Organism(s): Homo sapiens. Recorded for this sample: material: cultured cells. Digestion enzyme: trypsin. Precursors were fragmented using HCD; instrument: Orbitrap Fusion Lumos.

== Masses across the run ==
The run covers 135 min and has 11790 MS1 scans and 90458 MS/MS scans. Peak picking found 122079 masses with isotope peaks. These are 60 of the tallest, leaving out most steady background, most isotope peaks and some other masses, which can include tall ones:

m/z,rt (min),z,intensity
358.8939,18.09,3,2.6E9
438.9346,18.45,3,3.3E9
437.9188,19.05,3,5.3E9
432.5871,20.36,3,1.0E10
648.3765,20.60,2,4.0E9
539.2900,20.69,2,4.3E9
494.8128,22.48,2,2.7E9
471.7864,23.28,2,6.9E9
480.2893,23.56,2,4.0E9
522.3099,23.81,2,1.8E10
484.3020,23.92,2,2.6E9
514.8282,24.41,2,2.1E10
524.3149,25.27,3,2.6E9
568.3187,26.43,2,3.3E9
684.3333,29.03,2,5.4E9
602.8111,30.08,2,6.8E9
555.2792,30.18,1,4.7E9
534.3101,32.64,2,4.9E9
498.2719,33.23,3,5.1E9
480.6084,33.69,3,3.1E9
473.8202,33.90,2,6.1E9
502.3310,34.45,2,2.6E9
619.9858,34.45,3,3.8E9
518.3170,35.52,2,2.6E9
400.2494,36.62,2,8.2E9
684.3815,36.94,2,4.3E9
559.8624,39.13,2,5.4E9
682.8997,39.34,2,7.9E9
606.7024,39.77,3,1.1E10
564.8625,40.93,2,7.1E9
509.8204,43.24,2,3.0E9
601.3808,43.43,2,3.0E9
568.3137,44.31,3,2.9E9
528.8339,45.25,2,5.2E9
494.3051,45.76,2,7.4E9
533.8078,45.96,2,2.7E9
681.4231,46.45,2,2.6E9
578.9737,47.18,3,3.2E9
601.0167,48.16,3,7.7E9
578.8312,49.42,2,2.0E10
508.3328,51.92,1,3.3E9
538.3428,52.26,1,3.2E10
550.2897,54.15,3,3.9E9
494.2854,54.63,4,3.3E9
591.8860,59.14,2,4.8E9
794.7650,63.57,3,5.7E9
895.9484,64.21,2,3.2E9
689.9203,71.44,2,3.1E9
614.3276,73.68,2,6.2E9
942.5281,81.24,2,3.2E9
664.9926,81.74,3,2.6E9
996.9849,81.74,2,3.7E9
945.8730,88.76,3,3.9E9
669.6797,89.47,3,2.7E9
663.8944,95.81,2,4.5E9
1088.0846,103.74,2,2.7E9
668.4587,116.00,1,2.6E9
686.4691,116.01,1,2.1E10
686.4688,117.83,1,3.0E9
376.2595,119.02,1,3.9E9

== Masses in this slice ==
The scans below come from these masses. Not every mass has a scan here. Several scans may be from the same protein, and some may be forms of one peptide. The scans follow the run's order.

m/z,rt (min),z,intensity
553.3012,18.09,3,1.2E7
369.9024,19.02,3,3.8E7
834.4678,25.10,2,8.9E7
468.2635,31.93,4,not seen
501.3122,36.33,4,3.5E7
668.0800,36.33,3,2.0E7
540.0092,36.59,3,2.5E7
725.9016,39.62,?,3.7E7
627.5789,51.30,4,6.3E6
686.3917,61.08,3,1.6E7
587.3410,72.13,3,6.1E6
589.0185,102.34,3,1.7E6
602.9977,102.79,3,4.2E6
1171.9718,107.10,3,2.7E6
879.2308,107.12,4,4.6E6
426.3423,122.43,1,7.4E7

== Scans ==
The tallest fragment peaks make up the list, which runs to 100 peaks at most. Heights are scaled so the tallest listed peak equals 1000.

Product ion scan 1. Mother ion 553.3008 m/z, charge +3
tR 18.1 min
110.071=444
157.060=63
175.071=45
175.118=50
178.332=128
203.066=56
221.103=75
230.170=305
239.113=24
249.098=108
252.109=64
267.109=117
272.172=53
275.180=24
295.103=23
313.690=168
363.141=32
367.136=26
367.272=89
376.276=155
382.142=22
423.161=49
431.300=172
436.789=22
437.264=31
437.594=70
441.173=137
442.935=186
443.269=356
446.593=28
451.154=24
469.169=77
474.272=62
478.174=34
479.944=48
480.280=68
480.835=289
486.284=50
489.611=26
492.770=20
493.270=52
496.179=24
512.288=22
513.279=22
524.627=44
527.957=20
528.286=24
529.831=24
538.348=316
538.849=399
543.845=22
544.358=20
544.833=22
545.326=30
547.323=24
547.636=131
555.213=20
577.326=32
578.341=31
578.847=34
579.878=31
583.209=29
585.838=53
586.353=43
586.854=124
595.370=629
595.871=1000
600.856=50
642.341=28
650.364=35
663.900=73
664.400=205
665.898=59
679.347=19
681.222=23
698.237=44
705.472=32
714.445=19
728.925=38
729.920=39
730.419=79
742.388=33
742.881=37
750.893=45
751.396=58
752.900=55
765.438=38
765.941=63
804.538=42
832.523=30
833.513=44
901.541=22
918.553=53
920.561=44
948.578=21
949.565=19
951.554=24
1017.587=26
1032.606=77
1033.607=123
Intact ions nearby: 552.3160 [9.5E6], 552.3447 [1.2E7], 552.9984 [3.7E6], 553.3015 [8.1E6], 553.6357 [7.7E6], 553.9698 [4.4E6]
Putative peptide: SDEHNDVQK(+229.16)K(+229.16)
Est. probability: 0.99
Source protein: Utrophin (UTRN, P46939)
Peak assignments: 110.071 = Imm-H | 175.071 = a2 | 203.066 = b2 | 230.170 = whole tag | 367.136 = int. HND | 367.272 = y2++ | 376.276 = y1 | 431.300 = y3++ | 441.173 = a4 | 442.935 = y7+++ | 451.154 = b4-H2O | 469.169 = b4 | 480.835 = y4++ | 496.179 = int. DEHN | 529.831 = y5-NH3++ | 538.348 = y5++ | 538.849 = y5++ iso1 | 555.213 = a5 | 583.209 = b5 | 586.854 = y6-NH3++ | 595.370 = y6++ | 663.900 = y7++ | 698.237 = b6

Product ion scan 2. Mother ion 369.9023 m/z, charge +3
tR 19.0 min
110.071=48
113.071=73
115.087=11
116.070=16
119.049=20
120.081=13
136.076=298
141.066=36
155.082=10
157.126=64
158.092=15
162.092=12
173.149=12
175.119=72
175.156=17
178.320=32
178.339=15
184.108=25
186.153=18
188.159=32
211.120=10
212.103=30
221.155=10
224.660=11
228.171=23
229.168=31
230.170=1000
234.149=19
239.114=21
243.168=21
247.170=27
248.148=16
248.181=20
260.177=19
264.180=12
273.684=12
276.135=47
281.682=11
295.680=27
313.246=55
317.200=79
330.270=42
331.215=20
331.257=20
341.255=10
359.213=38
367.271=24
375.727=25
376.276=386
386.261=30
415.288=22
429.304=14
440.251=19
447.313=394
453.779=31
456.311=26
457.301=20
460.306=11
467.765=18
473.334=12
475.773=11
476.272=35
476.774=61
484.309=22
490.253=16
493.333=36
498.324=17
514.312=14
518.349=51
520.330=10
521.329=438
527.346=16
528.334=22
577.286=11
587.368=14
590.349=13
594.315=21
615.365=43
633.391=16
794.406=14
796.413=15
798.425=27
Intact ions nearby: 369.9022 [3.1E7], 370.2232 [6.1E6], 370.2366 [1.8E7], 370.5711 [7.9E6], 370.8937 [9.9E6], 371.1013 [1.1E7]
Putative peptide: (+229.16)-GFGVAAK(+229.16)
Est. probability: 0.25
Source protein: 60S ribosome subunit biogenesis protein NIP7 homolog (NIP7, Q9Y221), if the peptide is right
Peak assignments: 120.081 = Imm-F | 230.170 = whole tag | 376.276 = y1 | 429.304 = y2-H2O | 447.313 = y2 | 518.349 = y3 | 590.349 = b4

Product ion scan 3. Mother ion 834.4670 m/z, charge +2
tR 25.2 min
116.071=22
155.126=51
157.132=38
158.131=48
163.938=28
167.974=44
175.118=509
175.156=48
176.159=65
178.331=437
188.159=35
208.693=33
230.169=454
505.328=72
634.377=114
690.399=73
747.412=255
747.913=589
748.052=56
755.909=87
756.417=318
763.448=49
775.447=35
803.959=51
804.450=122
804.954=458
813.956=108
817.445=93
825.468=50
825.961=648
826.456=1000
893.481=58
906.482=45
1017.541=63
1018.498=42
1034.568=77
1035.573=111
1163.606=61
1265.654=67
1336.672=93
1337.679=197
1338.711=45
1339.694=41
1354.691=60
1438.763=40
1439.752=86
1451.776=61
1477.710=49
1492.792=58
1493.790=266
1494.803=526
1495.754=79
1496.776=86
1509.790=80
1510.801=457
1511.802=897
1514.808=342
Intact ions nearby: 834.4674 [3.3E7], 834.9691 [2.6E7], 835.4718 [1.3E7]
Putative peptide: no confident match

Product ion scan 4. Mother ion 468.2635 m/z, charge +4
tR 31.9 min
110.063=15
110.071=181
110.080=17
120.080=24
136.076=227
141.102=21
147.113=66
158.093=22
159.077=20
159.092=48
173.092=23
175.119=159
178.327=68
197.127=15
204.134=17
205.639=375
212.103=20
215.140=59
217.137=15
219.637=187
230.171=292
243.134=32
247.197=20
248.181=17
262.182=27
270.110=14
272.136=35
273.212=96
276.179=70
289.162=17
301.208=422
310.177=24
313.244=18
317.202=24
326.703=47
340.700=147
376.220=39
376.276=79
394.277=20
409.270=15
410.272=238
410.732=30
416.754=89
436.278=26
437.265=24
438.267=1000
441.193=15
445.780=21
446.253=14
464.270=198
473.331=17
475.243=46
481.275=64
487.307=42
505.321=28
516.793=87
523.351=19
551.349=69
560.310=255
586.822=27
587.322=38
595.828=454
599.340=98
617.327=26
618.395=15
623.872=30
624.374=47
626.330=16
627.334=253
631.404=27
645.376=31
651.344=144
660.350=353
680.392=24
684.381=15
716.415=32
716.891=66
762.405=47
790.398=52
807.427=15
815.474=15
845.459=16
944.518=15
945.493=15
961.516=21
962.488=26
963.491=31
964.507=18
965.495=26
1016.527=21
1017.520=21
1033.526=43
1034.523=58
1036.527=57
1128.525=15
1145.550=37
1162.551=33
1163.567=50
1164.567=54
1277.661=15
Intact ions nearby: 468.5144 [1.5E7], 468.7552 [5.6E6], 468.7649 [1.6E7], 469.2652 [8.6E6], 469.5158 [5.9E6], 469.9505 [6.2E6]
Putative peptide: (+229.16)-AHLEASAEK(+229.16)WNR
Est. probability: 0.99
Source protein: Utrophin (UTRN, P46939)
Peak assignments: 110.071 = Imm-H | 158.093 = y1-NH3 | 159.077 = int. AS | 159.092 = Imm-W | 175.119 = y1 | 215.140 = int. LE-CO | 219.637 = b2++ | 230.171 = whole tag | 243.134 = int. LE | 272.136 = y2-NH3 | 273.212 = a1 | 276.179 = b3++ | 289.162 = y2 | 301.208 = b1 | 340.700 = b4++ | 376.220 = b5++ | 410.272 = a2 | 410.732 = b6-H2O++ | 416.754 = y4++ | 438.267 = b2 | 446.253 = b7-H2O++ | 475.243 = y3 | 481.275 = y5++ | 487.307 = int. EK(+229.16) | 516.793 = y6++ | 523.351 = a3 | 551.349 = b3 | 560.310 = y7++ | 586.822 = y8-H2O++ | 587.322 = y8-H2O++ iso1 | 595.828 = y8++ | 645.376 = int. SAEK(+229.16) | 651.344 = y9-H2O++ | 660.350 = y9++ | 680.392 = b4 | 716.891 = y10++ | 815.474 = y4-NH3 | 944.518 = y5-NH3

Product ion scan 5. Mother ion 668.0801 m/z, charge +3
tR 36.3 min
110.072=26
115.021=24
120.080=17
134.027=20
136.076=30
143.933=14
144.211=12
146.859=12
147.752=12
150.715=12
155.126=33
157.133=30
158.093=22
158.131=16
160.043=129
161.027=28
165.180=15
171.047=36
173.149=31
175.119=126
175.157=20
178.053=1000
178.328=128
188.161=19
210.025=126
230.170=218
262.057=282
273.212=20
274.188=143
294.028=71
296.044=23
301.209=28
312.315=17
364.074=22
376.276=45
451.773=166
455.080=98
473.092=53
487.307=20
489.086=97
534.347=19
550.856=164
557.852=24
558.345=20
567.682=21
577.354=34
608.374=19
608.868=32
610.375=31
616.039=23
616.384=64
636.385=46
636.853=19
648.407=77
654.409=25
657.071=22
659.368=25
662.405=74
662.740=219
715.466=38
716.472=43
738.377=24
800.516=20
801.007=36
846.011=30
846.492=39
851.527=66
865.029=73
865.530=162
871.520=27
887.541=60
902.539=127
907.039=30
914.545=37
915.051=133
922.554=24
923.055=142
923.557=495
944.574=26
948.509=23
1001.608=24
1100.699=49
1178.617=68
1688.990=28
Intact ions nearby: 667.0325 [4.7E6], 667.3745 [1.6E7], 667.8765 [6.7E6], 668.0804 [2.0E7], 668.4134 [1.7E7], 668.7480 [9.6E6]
Putative peptide: (+229.16)-AK(+229.16)EDVLQK(+229.16)EVR
Est. probability: 0.99
Source protein: Utrophin (UTRN, P46939)
Peak assignments: 158.093 = y1-NH3 | 175.119 = y1 | 230.170 = whole tag | 273.212 = a1 | 274.188 = y2 | 301.209 = b1 | 451.773 = b4++ | 550.856 = y7++ | 557.852 = b6++ | 608.374 = y8++ | 662.405 = p-NH3+++ | 800.516 = b8++ | 851.527 = y10++ | 865.029 = b9++ | 871.520 = y5-NH3 | 902.539 = b4 | 1001.608 = b5 | 1100.699 = y7

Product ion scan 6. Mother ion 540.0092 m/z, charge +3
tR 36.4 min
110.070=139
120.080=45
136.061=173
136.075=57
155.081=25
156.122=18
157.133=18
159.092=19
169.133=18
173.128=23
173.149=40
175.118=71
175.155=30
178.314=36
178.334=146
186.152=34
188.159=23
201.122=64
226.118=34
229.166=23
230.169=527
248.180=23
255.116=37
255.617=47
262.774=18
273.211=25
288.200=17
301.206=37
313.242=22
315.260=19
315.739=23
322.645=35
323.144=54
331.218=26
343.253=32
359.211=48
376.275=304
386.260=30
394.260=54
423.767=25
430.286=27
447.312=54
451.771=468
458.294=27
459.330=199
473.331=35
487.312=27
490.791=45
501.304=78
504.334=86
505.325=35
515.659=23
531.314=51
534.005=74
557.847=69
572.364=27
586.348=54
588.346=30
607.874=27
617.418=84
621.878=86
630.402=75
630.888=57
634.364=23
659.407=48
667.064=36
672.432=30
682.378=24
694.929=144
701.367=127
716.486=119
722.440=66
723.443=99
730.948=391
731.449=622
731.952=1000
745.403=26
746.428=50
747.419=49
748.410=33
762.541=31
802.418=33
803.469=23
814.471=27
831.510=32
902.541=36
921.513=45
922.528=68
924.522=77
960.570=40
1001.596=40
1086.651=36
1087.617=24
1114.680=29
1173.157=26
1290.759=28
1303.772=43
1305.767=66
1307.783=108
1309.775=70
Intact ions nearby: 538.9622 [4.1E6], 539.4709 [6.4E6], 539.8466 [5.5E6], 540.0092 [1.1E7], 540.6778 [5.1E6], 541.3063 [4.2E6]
Relative to scan 5, the neutral mass is about 384.21 Da lighter. The peaks in common include scan 5's b1, b4, b4++, b5 and b6++. Moved by the same mass, divided by the ion's charge: scan 5's y7 to 716.486 (y4 here), y10++ to 659.407 (y7++ here).
Putative peptide: (+229.16)-AK(+229.16)EDVLQK(+229.16)
Est. probability: 0.99
Source protein: Utrophin (UTRN, P46939)
Peak assignments: 230.169 = whole tag | 273.211 = a1 | 301.206 = b1 | 376.275 = y1 | 394.260 = b3++ | 451.771 = b4++ | 487.312 = y2-NH3 | 501.304 = b5++ | 504.334 = y2 | 534.005 = p-H2O+++ | 557.847 = b6++ | 617.418 = y3 | 621.878 = b7++ | 659.407 = y7++ | 716.486 = y4 | 814.471 = y5-NH3 | 831.510 = y5 | 902.541 = b4 | 960.570 = y6 | 1001.596 = b5 | 1114.680 = b6

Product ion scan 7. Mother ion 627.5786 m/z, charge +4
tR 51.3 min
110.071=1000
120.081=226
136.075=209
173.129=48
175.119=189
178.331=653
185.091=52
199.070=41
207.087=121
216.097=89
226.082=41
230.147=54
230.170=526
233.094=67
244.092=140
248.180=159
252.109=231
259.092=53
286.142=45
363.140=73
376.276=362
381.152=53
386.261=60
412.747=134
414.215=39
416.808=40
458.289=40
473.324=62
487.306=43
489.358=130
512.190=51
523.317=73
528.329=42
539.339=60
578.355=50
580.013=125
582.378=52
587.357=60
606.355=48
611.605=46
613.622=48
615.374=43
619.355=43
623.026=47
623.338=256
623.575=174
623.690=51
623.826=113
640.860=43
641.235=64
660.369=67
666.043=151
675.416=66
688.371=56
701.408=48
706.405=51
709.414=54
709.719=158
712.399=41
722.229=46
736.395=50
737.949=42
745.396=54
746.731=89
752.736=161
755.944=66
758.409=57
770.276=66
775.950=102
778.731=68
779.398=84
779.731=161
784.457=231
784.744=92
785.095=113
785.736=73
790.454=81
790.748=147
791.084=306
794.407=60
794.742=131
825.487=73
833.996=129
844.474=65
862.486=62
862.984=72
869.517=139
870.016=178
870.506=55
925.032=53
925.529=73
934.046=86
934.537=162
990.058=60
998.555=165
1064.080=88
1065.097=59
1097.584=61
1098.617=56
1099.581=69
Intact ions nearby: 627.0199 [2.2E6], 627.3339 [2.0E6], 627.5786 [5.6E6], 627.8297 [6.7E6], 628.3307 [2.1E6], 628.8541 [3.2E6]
Putative peptide: HNEMEEAVGTIK(+229.16)DK(+229.16)YER
Est. probability: 0.99
Source protein: Serine/threonine-protein kinase MRCK beta (CDC42BPB, Q9Y5S2)
Peak assignments: 110.071 = Imm-H | 136.075 = Imm-Y | 175.119 = y1 | 230.170 = whole tag | 252.109 = b2 | 363.140 = b3-H2O | 381.152 = b3 | 412.747 = y4++ | 512.190 = b4 | 523.317 = y9+++ | 580.013 = y11+++ | 623.026 = y12+++ | 641.235 = b5 | 666.043 = y13+++ | 709.719 = y14+++ | 752.736 = y15+++ | 755.944 = y8++ | 770.276 = b6 | 775.950 = y9-NH3++ | 784.457 = y9++ | 790.748 = y16+++ | 791.084 = y16+++ iso1 | 825.487 = y10-NH3++ | 833.996 = y10++ | 869.517 = y11++ | 870.016 = y11++ iso1 | 925.032 = y12-H2O++ | 925.529 = y12-NH3++ | 934.046 = y12++ | 990.058 = y13-NH3++ | 998.555 = y13++ | 1064.080 = y14++

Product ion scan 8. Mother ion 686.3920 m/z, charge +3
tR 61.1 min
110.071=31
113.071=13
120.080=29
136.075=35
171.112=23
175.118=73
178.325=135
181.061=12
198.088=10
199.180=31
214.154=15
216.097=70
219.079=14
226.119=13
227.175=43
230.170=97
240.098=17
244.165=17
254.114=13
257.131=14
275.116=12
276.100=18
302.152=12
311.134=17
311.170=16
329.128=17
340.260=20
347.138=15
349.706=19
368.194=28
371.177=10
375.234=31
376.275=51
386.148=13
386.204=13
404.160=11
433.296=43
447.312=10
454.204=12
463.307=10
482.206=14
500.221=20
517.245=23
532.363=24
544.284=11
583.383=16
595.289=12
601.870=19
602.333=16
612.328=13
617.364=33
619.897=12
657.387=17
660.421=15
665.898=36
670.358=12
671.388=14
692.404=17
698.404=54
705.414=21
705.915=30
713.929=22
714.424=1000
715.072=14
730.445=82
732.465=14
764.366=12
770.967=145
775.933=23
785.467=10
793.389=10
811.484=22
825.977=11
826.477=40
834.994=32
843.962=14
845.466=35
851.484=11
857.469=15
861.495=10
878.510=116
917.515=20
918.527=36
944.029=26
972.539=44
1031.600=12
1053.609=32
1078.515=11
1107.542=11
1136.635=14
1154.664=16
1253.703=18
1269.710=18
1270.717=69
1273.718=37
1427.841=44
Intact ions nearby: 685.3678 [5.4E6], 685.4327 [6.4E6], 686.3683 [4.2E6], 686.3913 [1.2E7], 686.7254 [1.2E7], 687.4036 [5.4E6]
Putative peptide: LGMSQIPQK(+229.16)DLLETVR
Est. probability: 0.99
Source protein: Utrophin (UTRN, P46939)
Peak assignments: 171.112 = b2 | 175.118 = y1 | 198.088 = int. SQ-H2O | 199.180 = int. LL-CO | 216.097 = int. SQ | 219.079 = int. MS | 226.119 = int. PQ | 227.175 = int. LL | 230.170 = whole tag | 276.100 = int. GMS | 302.152 = b3 | 329.128 = int. MSQ-H2O | 347.138 = int. MSQ | 371.177 = b4-H2O | 375.234 = y3 | 404.160 = int. GMSQ | 500.221 = b5-NH3 | 517.245 = b5 | 601.870 = y8++ | 617.364 = y5 | 657.387 = y9-NH3++ | 665.898 = y9++ | 698.404 = int. PQK(+229.16)D | 705.414 = y10-H2O++ | 705.915 = y10-NH3++ | 714.424 = y10++ | 730.445 = y6 | 770.967 = y11++ | 811.484 = int. PQK(+229.16)DL | 826.477 = y12-NH3++ | 834.994 = y12++ | 845.466 = y7 | 878.510 = y13++ | 944.029 = y14++ | 972.539 = y15++ | 1427.841 = y10

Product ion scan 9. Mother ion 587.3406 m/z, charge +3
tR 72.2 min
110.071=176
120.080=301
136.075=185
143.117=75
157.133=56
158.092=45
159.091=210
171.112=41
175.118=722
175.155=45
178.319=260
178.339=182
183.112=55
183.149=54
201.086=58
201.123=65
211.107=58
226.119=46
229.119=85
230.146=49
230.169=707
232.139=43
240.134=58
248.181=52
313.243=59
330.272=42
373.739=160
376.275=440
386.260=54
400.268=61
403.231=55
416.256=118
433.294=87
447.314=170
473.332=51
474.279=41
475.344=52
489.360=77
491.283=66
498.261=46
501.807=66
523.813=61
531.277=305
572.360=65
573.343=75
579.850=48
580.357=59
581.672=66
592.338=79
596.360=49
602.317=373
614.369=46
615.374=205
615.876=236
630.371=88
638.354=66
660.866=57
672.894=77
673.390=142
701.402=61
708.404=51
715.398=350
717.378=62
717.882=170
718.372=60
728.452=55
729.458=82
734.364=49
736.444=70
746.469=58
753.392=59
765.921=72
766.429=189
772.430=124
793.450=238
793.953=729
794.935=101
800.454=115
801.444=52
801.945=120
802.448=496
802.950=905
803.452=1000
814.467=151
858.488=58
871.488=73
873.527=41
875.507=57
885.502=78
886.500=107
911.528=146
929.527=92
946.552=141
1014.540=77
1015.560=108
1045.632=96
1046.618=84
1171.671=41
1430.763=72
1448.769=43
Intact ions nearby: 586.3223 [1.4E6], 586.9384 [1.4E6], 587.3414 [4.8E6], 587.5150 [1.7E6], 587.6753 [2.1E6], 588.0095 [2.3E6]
Putative peptide: (+229.16)-WDAIVAEVK(+229.16)DR
Est. probability: 0.99
Source protein: Utrophin (UTRN, P46939)
Peak assignments: 158.092 = y1-NH3 | 159.091 = Imm-W | 175.118 = y1 | 230.169 = whole tag | 373.739 = y4++ | 416.256 = b1 | 531.277 = b2 | 572.360 = int. VK(+229.16)D | 579.850 = y8++ | 580.357 = y8++ iso1 | 581.672 = p-NH3+++ | 602.317 = b3 | 615.374 = y9++ | 615.876 = y9++ iso1 | 630.371 = y3-NH3 | 672.894 = y10++ | 701.402 = int. EVK(+229.16)D | 715.398 = b4 | 728.452 = y4-H2O | 729.458 = y4-NH3 | 746.469 = y4 | 793.450 = b10++ | 814.467 = b5 | 858.488 = y5-NH3 | 875.507 = y5 | 885.502 = b6 | 929.527 = y6-NH3 | 946.552 = y6 | 1014.540 = b7 | 1045.632 = y7

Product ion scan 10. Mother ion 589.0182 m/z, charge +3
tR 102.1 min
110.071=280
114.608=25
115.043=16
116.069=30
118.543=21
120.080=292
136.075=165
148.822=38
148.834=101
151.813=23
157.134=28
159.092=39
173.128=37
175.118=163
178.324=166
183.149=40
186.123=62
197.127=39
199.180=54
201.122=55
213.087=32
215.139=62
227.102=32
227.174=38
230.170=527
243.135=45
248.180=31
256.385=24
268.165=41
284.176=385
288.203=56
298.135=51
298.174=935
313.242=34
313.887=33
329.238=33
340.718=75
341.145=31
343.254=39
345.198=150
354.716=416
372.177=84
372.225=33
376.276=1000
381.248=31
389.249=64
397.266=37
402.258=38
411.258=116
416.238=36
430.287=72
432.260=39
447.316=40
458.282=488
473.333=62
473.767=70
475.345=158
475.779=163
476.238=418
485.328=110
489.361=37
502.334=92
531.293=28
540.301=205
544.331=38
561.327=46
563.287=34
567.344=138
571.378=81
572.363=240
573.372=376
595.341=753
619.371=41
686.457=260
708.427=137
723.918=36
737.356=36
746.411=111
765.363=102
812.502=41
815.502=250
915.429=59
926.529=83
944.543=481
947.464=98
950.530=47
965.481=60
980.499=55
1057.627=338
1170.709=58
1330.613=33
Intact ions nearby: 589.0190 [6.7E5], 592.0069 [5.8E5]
Putative peptide: (+229.16)-DLHLLEEIALTLR
Est. probability: 0.99
Source protein: Utrophin (UTRN, P46939)
Peak assignments: 110.071 = Imm-H | 175.118 = y1 | 186.123 = y3-H2O++ | 197.127 = int. LT-H2O | 199.180 = int. LL-CO | 215.139 = int. LT | 227.174 = int. LL | 230.170 = whole tag | 243.135 = int. LE | 288.203 = y2 | 298.174 = b3++ | 345.198 = b1 | 354.716 = b4++ | 372.177 = int. LEE | 372.225 = y3-NH3 | 389.249 = y3 | 402.258 = b5-H2O++ | 411.258 = b5++ | 430.287 = a2 | 458.282 = b2 | 475.779 = b6++ | 502.334 = y4 | 531.293 = b7-H2O++ | 540.301 = b7++ | 567.344 = a3 | 573.372 = y5 | 595.341 = b3 | 686.457 = y6 | 708.427 = b4 | 815.502 = y7 | 926.529 = y8-H2O | 944.543 = y8 | 1057.627 = y9 | 1170.709 = y10

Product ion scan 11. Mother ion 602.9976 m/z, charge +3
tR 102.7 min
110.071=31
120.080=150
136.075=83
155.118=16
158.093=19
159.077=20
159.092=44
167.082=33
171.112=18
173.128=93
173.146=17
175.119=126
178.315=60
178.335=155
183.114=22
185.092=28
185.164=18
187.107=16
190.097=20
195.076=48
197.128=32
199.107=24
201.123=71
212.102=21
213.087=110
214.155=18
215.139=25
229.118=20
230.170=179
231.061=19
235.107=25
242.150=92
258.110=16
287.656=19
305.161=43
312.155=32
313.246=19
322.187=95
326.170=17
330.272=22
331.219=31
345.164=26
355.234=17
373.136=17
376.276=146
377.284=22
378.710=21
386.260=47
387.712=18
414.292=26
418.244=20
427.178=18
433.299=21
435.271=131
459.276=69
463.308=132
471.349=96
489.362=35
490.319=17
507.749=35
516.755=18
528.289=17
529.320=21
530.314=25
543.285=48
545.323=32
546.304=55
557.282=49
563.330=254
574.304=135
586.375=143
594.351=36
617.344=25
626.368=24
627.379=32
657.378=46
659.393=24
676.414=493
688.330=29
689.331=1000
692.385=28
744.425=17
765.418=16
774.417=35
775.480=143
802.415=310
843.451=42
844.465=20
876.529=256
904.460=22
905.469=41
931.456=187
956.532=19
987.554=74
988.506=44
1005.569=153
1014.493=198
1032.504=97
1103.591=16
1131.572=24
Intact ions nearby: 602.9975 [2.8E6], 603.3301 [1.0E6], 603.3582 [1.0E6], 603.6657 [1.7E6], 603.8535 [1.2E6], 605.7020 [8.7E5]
Putative peptide: (+229.16)-TQDDIETVLQLFR
Est. probability: 0.99
Source protein: KN motif and ankyrin repeat domain-containing protein 2 (KANK2, Q63ZY3)
Peak assignments: 120.080 = Imm-F | 158.093 = y1-NH3 | 173.128 = int. TV-CO | 175.119 = y1 | 183.114 = int. TV-H2O | 201.123 = int. TV | 214.155 = int. LQ-CO | 229.118 = int. DI | 230.170 = whole tag | 231.061 = int. DD | 242.150 = int. LQ | 305.161 = y2-NH3 | 322.187 = y2 | 331.219 = b1 | 355.234 = int. LQL | 418.244 = y3-NH3 | 435.271 = y3 | 459.276 = b2 | 546.304 = a3 | 557.282 = b3-NH3 | 563.330 = y4 | 574.304 = b3 | 617.344 = y10++ | 659.393 = y5-NH3 | 676.414 = y5 | 689.331 = b4 | 774.417 = a5 | 775.480 = y6 | 802.415 = b5 | 876.529 = y7 | 931.456 = b6 | 987.554 = y8-H2O | 1005.569 = y8 | 1014.493 = b7-H2O | 1032.504 = b7 | 1131.572 = b8

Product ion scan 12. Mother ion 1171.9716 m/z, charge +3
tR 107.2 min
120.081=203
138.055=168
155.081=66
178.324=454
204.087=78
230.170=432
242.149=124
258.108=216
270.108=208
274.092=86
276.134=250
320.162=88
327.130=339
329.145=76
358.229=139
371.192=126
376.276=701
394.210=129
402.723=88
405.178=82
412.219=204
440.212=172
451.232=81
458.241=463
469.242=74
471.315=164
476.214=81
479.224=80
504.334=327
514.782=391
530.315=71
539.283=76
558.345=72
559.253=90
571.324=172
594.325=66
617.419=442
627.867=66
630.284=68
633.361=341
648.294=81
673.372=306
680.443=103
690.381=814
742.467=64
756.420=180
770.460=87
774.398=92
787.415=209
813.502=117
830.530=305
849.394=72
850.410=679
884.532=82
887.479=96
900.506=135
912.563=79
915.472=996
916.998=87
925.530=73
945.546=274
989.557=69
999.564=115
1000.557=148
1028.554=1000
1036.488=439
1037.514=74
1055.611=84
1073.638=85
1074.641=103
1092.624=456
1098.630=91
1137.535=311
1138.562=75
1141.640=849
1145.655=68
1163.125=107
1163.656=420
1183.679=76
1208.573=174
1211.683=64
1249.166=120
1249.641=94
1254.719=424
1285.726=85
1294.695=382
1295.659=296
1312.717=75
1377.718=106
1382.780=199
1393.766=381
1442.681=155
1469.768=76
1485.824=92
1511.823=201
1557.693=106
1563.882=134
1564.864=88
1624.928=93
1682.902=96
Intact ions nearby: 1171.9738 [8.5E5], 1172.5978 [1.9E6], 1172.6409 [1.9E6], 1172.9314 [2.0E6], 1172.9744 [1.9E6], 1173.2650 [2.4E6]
Putative peptide: (+229.16)-QISDNQILLQELGPGDGIVMAFDNVLQK(+229.16)
Est. probability: 0.99
Source protein: Utrophin (UTRN, P46939)
Peak assignments: 120.081 = Imm-F | 155.081 = int. GP | 230.170 = whole tag | 242.149 = int. QI | 258.108 = int. QE | 270.108 = int. PGD | 327.130 = int. GPGD | 329.145 = int. DNV | 358.229 = b1 | 371.192 = int. LQE | 376.276 = y1 | 440.212 = int. PGDGI | 471.315 = b2 | 476.214 = int. FDNV | 504.334 = y2 | 539.283 = int. PGDGIV | 558.345 = b3 | 617.419 = y3 | 673.372 = b4 | 787.415 = b5 | 813.502 = y5-NH3 | 830.530 = y5 | 887.479 = a6 | 915.472 = b6 | 916.998 = y15++ | 945.546 = y6 | 1000.557 = a7 | 1028.554 = b7 | 1092.624 = y7 | 1141.640 = b8 | 1145.655 = y8-H2O | 1163.656 = y8 | 1254.719 = b9 | 1294.695 = y9 | 1382.780 = b10 | 1393.766 = y10 | 1469.768 = y25-H2O++ | 1511.823 = b11 | 1563.882 = y12 | 1624.928 = b12

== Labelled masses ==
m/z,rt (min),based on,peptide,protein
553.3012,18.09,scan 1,SDEHNDVQK(+229.16)K(+229.16),UTRN
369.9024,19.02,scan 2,(+229.16)-GFGVAAK(+229.16) (only a guess),"NIP7, if the peptide is right"
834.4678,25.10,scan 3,unknown,-
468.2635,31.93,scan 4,(+229.16)-AHLEASAEK(+229.16)WNR,UTRN
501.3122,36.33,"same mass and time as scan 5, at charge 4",(+229.16)-AK(+229.16)EDVLQK(+229.16)EVR,UTRN
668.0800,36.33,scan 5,(+229.16)-AK(+229.16)EDVLQK(+229.16)EVR,UTRN
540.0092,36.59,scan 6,(+229.16)-AK(+229.16)EDVLQK(+229.16),UTRN
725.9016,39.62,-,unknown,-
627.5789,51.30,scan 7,HNEMEEAVGTIK(+229.16)DK(+229.16)YER,CDC42BPB
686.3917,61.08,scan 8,LGMSQIPQK(+229.16)DLLETVR,UTRN
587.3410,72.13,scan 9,(+229.16)-WDAIVAEVK(+229.16)DR,UTRN
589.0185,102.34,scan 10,(+229.16)-DLHLLEEIALTLR,UTRN
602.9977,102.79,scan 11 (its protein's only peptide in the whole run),(+229.16)-TQDDIETVLQLFR,KANK2 (rests on one peptide)
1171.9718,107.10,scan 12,(+229.16)-QISDNQILLQELGPGDGIVMAFDNVLQK(+229.16),UTRN
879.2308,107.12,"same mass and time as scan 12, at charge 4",(+229.16)-QISDNQILLQELGPGDGIVMAFDNVLQK(+229.16),UTRN
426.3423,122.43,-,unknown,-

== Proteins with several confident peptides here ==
- Scans 1, 4, 5, 6, 8, 9, 10 and 12: 8 peptides of Utrophin (UTRN, P46939). These scans cover residues 26-35, 642-657, 1007-1019, 1171-1181, 2065-2075, 2373-2400 and 2552-2563 of its 3433 residues.